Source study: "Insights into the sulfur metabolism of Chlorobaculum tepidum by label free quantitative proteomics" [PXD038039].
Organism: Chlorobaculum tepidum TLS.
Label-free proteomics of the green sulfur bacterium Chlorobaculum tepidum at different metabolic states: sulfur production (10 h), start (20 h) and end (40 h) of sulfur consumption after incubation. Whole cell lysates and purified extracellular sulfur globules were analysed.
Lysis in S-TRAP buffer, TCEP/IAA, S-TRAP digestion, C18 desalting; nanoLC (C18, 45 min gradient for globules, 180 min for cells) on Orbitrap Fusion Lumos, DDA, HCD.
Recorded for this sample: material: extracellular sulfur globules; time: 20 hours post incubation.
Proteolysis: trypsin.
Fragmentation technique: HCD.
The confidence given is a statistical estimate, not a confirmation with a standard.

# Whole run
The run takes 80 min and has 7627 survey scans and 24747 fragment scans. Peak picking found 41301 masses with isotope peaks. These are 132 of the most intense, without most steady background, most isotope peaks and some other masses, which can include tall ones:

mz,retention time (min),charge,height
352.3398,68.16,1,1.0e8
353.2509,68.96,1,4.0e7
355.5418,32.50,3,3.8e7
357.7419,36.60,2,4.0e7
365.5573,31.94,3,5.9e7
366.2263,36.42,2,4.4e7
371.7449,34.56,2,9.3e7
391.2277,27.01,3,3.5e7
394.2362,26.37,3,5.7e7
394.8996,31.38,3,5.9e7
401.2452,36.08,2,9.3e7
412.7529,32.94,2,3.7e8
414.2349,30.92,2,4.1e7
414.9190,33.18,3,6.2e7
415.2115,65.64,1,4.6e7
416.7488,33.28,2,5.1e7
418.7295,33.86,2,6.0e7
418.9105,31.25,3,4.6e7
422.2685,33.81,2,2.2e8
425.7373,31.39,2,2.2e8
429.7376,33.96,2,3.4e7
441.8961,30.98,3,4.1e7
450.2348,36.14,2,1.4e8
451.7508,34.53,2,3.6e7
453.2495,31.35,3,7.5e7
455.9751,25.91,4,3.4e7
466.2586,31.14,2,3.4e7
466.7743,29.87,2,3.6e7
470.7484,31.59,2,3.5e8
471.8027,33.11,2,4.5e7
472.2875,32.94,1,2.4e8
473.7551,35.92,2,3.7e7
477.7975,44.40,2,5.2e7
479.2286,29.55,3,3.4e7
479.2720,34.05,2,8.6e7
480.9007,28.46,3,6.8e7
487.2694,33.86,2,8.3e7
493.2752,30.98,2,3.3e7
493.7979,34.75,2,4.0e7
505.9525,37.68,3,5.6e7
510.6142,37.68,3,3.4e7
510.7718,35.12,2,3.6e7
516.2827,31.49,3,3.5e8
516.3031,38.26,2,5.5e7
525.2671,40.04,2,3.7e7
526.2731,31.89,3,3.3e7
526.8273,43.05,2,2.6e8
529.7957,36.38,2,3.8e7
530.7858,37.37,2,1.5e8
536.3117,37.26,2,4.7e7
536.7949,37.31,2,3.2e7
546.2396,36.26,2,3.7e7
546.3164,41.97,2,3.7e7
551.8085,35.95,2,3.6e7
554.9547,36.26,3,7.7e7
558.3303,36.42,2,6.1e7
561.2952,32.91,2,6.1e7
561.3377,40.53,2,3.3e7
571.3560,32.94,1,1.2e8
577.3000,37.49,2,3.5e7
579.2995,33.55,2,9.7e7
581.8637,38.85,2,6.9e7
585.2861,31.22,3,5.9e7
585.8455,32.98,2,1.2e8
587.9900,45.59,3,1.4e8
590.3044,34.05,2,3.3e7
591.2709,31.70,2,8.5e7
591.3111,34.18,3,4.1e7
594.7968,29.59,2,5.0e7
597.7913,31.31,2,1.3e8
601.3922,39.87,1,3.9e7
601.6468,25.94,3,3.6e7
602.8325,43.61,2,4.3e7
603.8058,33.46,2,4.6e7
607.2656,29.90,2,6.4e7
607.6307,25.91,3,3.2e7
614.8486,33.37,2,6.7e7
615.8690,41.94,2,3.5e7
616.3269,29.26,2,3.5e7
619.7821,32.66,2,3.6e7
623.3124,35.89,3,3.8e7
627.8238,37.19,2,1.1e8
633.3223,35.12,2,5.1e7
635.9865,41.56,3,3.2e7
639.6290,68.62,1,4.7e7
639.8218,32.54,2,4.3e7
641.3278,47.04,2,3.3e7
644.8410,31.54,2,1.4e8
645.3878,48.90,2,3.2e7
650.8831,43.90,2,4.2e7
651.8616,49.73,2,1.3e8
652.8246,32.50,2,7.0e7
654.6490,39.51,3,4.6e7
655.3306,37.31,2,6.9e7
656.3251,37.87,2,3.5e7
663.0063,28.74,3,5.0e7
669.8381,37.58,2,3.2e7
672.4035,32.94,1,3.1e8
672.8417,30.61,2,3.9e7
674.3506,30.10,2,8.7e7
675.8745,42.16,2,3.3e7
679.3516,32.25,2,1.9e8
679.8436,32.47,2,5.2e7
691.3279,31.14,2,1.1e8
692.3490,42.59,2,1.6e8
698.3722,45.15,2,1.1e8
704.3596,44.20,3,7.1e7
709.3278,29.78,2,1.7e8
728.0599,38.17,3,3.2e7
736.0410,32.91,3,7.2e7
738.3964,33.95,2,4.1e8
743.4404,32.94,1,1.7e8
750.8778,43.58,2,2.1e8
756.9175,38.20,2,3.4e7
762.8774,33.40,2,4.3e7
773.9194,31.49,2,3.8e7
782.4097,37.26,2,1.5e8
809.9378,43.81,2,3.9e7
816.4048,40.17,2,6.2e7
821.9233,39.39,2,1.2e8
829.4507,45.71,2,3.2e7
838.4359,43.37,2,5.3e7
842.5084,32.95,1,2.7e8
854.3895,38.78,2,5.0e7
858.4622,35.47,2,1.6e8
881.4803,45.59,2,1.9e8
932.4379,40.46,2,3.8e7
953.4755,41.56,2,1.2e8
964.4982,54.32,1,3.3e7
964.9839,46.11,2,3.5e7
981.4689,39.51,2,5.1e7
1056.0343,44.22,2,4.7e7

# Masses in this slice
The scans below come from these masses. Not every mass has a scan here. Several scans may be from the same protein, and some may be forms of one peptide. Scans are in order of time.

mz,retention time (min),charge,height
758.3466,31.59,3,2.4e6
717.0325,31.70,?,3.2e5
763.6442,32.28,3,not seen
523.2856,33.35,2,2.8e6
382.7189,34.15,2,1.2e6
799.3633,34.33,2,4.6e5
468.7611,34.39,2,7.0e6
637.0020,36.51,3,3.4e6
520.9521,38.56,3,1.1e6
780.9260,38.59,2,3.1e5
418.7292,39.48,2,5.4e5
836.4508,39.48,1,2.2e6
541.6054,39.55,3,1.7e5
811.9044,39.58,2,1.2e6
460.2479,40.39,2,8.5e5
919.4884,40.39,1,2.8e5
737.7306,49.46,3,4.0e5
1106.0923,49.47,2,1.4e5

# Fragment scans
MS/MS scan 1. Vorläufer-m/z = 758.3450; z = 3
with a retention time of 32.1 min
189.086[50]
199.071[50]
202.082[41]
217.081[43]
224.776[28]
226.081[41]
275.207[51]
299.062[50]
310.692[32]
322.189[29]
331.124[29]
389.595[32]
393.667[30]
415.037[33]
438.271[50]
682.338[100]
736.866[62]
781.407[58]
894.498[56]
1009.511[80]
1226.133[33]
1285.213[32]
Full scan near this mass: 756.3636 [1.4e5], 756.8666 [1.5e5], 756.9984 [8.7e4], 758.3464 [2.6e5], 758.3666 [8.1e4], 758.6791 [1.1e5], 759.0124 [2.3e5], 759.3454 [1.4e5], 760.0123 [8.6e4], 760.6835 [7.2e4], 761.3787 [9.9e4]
Assignment: no reliable match

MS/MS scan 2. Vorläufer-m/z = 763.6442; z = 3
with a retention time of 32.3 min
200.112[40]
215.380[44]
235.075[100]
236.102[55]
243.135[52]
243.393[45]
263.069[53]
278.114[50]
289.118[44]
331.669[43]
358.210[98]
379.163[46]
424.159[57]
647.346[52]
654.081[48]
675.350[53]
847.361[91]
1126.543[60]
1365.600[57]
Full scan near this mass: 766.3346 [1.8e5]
Assignment: unknown

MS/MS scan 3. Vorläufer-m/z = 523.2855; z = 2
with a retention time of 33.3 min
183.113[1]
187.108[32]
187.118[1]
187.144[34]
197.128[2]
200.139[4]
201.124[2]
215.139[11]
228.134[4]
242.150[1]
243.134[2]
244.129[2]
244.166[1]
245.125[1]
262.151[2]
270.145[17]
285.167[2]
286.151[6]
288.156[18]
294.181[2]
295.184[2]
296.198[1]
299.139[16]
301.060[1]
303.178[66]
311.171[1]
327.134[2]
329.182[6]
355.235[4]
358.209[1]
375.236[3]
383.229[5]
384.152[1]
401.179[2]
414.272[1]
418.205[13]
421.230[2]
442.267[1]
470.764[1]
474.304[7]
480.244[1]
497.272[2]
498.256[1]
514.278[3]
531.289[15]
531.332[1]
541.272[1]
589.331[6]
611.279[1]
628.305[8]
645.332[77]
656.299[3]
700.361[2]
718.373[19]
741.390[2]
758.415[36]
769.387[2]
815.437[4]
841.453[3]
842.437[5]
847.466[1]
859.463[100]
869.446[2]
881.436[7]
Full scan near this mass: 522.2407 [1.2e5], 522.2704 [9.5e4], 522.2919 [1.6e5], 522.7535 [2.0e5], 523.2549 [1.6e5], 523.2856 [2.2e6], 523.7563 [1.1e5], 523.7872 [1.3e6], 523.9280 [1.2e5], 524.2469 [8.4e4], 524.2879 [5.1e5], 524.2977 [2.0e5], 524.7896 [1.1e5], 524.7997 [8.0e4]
Assignment: SVTLNIDQR (confident)
From: Cell division protein FtsX (CT0315, Q8KFL1)
Peaks accounted for:
303.18 y2
418.21 y3
531.29 y4
645.33 y5
758.42 y6
859.46 y7
187.11 b2
288.16 b3
285.17 y2-H2O
286.15 y2-NH3
401.18 y3-NH3
628.31 y5-NH3
741.39 y6-NH3
841.45 y7-H2O
842.44 y7-NH3
421.23 y7-H2O++
470.76 y8-H2O++
270.15 b3-H2O
383.23 b4-H2O
497.27 b5-H2O
498.26 b5-NH3
514.28 parent-H2O++
183.11 internal VT-H2O
187.14 internal TL-CO
197.13 internal TL-H2O
200.14 internal LN-CO
201.12 internal VT
215.14 internal TL
228.13 internal LN
311.17 internal TLN-H2O
329.18 internal TLN
442.27 internal TLNI

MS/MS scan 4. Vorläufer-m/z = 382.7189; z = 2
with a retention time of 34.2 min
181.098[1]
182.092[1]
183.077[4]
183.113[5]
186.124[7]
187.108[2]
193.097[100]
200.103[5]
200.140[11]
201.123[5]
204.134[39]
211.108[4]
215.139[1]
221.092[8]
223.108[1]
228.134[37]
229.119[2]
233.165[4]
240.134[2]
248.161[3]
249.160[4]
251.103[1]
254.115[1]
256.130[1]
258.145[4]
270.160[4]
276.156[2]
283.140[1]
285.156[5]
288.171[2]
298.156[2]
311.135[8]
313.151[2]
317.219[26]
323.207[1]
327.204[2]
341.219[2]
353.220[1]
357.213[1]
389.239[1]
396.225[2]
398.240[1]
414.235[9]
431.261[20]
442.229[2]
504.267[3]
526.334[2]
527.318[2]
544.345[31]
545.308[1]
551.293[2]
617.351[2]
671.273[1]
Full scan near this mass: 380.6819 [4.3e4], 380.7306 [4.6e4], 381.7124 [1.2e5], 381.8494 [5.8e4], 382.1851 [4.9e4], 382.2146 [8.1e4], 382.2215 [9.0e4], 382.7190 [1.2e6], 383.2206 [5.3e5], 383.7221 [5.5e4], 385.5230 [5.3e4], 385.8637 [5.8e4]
Assignment: GYLNLGK (probable)
From: TPR domain protein (CT1837, Q8KBF0)
Peaks accounted for:
204.13 y2
317.22 y3
431.26 y4
544.35 y5
221.09 b2
186.12 y2-H2O
187.11 y2-NH3
414.24 y4-NH3
527.32 y5-NH3
193.10 a2
200.14 internal LN-CO
228.13 internal LN
285.16 internal NLG
341.22 internal LNL
398.24 internal LNLG

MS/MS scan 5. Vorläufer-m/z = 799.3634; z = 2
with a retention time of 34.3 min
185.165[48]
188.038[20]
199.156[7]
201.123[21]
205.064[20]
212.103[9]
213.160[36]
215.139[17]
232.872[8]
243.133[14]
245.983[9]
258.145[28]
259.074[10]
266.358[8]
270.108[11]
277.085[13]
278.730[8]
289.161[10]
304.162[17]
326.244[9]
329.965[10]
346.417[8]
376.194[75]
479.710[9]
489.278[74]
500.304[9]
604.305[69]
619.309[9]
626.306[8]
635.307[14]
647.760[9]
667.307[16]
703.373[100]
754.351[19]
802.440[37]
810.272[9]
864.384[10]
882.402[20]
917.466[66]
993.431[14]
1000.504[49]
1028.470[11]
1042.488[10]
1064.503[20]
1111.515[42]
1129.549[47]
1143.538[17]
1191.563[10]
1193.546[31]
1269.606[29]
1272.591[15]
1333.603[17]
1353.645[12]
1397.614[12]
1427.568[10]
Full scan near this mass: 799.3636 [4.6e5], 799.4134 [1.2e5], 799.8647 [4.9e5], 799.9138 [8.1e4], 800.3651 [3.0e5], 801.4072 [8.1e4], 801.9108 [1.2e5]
Assignment: SIGM[+15.9949]EM[+15.9949]DVVDISNR (confident)
From: Transcriptional regulator (CT1002, Q8KDP3)
Peaks accounted for:
289.16 y2
376.19 y3
489.28 y4
604.31 y5
703.37 y6
802.44 y7
917.47 y8
1064.50 y9
1193.55 y10
1397.61 y12
201.12 b2
258.15 b3
1000.50 y9-CH4SO
1129.55 y10-CH4SO
1333.60 y12-CH4SO
205.06 internal GM[+15.9949]
259.07 internal M[+15.9949]E-H2O
277.09 internal M[+15.9949]E

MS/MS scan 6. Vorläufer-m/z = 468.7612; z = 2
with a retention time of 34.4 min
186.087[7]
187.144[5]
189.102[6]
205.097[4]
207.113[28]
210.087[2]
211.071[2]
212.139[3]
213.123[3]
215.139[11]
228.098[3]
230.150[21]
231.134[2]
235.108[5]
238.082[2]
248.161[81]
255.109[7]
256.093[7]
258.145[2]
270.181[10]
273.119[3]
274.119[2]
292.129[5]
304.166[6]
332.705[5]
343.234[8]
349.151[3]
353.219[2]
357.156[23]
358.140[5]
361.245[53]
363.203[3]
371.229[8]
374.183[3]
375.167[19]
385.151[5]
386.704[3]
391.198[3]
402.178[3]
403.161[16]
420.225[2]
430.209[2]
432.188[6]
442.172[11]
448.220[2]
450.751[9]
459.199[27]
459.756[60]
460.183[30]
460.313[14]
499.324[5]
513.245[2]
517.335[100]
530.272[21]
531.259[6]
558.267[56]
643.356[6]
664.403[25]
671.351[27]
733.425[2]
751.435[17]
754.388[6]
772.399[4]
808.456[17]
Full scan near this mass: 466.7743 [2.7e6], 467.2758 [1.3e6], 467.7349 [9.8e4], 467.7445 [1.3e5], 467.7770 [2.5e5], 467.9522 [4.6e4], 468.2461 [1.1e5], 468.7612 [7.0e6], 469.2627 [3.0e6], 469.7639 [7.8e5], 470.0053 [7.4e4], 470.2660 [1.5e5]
Assignment: QGSFGVLTK (confident)
From: Citrate lyase, subunit2 (CT1088, Q8KDG2)
Peaks accounted for:
248.16 y2
361.25 y3
460.31 y4
517.34 y5
664.40 y6
332.71 y6++
751.44 y7
808.46 y8
186.09 b2
273.12 b3
230.15 y2-H2O
231.13 y2-NH3
343.23 y3-H2O
499.32 y5-H2O
733.43 y7-H2O
255.11 b3-H2O
256.09 b3-NH3
402.18 b4-H2O
403.16 b4-NH3
459.20 b5-H2O
460.18 b5-NH3
558.27 b6-H2O
671.35 b7-H2O
772.40 b8-H2O
459.76 parent-H2O++
187.14 internal LT-CO
205.10 internal FG
207.11 internal SF-CO
215.14 internal LT
235.11 internal SF
270.18 internal GVL
274.12 internal GSF-H2O
292.13 internal GSF
304.17 internal FGV
349.15 internal GSFG
371.23 internal GVLT
391.20 internal SFGV

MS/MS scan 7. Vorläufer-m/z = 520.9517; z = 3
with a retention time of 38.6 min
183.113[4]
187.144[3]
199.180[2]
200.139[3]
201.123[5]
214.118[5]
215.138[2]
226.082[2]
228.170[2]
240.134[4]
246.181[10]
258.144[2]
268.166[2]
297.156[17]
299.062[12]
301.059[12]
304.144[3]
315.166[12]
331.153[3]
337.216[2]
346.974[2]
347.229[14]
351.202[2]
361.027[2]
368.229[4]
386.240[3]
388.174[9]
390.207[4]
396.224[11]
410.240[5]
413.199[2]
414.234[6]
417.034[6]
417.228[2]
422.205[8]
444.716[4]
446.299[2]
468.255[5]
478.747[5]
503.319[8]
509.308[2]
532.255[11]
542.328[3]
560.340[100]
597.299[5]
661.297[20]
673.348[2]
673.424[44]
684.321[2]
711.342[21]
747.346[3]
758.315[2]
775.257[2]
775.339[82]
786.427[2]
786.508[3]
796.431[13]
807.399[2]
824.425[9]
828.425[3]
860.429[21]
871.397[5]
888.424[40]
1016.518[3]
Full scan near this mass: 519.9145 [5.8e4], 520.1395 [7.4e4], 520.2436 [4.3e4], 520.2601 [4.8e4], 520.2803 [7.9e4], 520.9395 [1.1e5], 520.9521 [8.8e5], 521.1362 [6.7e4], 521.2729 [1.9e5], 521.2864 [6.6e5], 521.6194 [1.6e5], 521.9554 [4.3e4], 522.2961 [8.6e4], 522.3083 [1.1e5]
Assignment: M[+15.9949]RLDENLIGGVTVK (confident)
From: ATP synthase subunit delta (atpH, Q8KGF0)
Peaks accounted for:
246.18 y2
347.23 y3
446.30 y4
503.32 y5
560.34 y6
673.42 y7
337.22 y7++
786.51 y8
304.14 b2
417.23 b3
532.26 b4
661.30 b5
331.15 b5++
775.34 b6
388.17 b6++
888.42 b7
444.72 b7++
228.17 y2-H2O
215.14 y4-NH3++
542.33 y6-H2O
468.26 b4-CH4SO
597.30 b5-CH4SO
711.34 b6-CH4SO
758.32 b6-NH3
824.43 b7-CH4SO
871.40 b7-NH3
747.35 a6
860.43 a7
183.11 internal VT-H2O
201.12 internal VT
214.12 internal GGV
240.13 internal GVT-H2O
258.14 internal GVT
315.17 internal GGVT

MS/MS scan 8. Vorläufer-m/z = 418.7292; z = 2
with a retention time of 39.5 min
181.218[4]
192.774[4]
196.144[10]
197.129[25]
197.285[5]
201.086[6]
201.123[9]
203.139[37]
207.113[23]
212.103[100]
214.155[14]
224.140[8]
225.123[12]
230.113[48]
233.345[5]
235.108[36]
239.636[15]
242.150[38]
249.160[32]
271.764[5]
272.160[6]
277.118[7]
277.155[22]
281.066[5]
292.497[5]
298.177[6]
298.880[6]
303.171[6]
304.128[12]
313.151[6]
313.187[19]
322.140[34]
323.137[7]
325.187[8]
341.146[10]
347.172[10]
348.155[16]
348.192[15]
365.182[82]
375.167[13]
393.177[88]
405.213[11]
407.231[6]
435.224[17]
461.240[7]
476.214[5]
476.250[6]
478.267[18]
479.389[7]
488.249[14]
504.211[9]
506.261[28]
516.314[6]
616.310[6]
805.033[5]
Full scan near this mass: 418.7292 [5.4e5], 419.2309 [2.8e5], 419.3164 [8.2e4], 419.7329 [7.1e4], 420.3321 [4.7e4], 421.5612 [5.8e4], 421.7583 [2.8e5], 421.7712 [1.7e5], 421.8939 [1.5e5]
Assignment: ASAYIQIA (probable)
From: Rubrerythrin (CT1327, Q8KCT4)
Peaks accounted for:
203.14 y2
230.11 b3
393.18 b4
506.26 b5
313.19 y3-H2O
212.10 b3-H2O
375.17 b4-H2O
488.25 b5-H2O
616.31 b6-H2O
365.18 a4
478.27 a5
304.13 internal SAY-H2O
322.14 internal SAY
348.19 internal AYI
405.21 internal YIQ
435.22 internal SAYI
476.25 internal AYIQ

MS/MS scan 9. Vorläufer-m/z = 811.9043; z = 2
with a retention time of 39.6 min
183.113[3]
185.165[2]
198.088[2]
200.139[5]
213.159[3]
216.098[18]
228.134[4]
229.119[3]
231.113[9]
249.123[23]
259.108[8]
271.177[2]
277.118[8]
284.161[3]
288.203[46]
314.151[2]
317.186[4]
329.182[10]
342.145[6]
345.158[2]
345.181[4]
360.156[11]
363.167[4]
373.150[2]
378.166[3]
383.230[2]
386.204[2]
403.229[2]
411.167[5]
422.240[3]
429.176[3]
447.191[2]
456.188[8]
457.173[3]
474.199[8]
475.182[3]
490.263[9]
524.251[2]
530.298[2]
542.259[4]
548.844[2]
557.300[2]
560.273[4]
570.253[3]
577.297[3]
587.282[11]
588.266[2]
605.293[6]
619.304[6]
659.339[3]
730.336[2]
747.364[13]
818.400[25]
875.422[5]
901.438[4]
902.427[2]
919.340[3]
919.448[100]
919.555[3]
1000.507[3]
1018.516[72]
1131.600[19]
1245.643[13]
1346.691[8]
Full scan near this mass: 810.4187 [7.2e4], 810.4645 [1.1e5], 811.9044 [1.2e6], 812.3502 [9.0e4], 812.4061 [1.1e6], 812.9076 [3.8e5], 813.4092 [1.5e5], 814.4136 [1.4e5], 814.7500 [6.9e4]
Assignment: EFTNLVTAQESDLR (confident)
From: Transcriptional regulator (CT1569, Q8KC57)
Peaks accounted for:
288.20 y2
403.23 y3
490.26 y4
619.30 y5
747.36 y6
818.40 y7
919.45 y8
1018.52 y9
1131.60 y10
1245.64 y11
1346.69 y12
277.12 b2
378.17 b3
605.29 b5
271.18 y2-NH3
386.20 y3-NH3
730.34 y6-NH3
901.44 y8-H2O
902.43 y8-NH3
1000.51 y9-H2O
557.30 y10-H2O++
259.11 b2-H2O
360.16 b3-H2O
474.20 b4-H2O
475.18 b4-NH3
587.28 b5-H2O
588.27 b5-NH3
249.12 a2
577.30 a5
185.17 internal LV-CO
198.09 internal TN-H2O
200.14 internal NL-CO
213.16 internal LV
216.10 internal TN
228.13 internal NL
229.12 internal DL
329.18 internal TNL
345.16 internal FTN-H2O
363.17 internal FTN

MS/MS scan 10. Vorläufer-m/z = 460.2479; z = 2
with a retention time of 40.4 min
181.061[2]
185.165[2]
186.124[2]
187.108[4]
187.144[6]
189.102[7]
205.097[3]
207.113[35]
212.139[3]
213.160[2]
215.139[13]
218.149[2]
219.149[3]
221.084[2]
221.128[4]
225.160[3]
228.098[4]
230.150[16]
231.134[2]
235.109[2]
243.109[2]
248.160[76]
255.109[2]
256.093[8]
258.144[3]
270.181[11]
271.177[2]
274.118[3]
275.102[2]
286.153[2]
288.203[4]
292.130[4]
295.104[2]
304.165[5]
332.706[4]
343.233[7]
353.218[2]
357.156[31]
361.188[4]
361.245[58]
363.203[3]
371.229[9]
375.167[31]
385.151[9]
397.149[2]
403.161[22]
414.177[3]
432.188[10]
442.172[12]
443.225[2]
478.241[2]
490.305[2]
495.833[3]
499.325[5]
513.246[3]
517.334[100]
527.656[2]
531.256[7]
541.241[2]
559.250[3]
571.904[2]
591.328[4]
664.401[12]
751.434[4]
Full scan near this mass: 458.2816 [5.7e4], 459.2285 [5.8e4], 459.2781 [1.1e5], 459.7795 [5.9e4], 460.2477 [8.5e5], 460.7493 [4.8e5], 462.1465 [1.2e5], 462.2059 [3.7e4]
Relative to scan 6, the neutral mass is about 17.03 Da lighter. Recurring here: that scan's y2, y3, y5, y6, y6++ and y7. Moved by the same mass: scan 6's b3 to 256.09.
Assignment: [-17.0265]-QGSFGVLTK (confident)
From: Citrate lyase, subunit2 (CT1088, Q8KDG2)
Peaks accounted for:
248.16 y2
361.25 y3
517.33 y5
664.40 y6
332.71 y6++
751.43 y7
256.09 b3
403.16 b4
559.25 b6
230.15 y2-H2O
231.13 y2-NH3
343.23 y3-H2O
499.33 y5-H2O
385.15 b4-H2O
442.17 b5-H2O
541.24 b6-H2O
228.10 a3
375.17 a4
531.26 a6
185.17 internal VL-CO
187.14 internal LT-CO
205.10 internal FG
207.11 internal SF-CO
213.16 internal VL
215.14 internal LT
235.11 internal SF
270.18 internal GVL
274.12 internal GSF-H2O
292.13 internal GSF
304.17 internal FGV
371.23 internal GVLT

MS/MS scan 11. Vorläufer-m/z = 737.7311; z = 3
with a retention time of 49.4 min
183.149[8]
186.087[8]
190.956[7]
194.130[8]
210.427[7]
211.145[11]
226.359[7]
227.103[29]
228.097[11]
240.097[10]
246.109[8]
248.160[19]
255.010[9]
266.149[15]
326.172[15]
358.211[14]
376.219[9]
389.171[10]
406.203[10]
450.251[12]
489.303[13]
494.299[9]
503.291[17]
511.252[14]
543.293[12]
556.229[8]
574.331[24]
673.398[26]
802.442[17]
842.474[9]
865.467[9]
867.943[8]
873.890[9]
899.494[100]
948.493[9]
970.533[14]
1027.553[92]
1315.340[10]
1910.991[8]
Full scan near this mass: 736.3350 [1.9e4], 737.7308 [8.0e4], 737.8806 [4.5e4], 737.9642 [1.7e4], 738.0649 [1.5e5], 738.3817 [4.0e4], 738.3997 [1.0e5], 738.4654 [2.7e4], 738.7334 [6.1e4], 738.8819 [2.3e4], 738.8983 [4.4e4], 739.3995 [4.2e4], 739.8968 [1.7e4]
Assignment: SSAPSVPIFANIGAPEVAAGLSR (probable)
From: Isopentenyl-diphosphate delta-isomerase (fni, Q8KFR5)
Peaks accounted for:
503.29 y5
574.33 y6
673.40 y7
802.44 y8
899.49 y9
450.25 y9++
970.53 y10
1027.55 y11
246.11 b3
358.21 y3-NH3
228.10 b3-H2O
511.25 b6-H2O
183.15 internal PI-CO
186.09 internal AN
211.15 internal PI
227.10 internal PE
326.17 internal PEV
494.30 internal PSVPI
543.29 internal PIFAN

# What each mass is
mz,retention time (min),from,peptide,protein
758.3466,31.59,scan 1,no label,-
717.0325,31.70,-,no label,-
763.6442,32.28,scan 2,no label,-
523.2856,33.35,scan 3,SVTLNIDQR,Cell division protein FtsX (Q8KFL1)
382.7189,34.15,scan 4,GYLNLGK,TPR domain protein (Q8KBF0)
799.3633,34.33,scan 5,SIGM[+15.9949]EM[+15.9949]DVVDISNR,Transcriptional regulator (Q8KDP3)
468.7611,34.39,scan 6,QGSFGVLTK,"Citrate lyase, subunit2 (Q8KDG2)"
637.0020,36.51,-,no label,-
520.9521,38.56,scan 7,M[+15.9949]RLDENLIGGVTVK,atpH
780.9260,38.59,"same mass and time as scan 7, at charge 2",M[+15.9949]RLDENLIGGVTVK,atpH
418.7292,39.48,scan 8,ASAYIQIA,Rubrerythrin (Q8KCT4)
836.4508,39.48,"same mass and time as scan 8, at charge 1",ASAYIQIA,Rubrerythrin (Q8KCT4)
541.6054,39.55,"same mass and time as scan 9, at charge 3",EFTNLVTAQESDLR,Transcriptional regulator (Q8KC57)
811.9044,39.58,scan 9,EFTNLVTAQESDLR,Transcriptional regulator (Q8KC57)
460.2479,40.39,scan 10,[-17.0265]-QGSFGVLTK,"Citrate lyase, subunit2 (Q8KDG2)"
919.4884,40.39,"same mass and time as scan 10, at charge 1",[-17.0265]-QGSFGVLTK,"Citrate lyase, subunit2 (Q8KDG2)"
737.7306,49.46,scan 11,SSAPSVPIFANIGAPEVAAGLSR,fni
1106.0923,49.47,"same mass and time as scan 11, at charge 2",SSAPSVPIFANIGAPEVAAGLSR,fni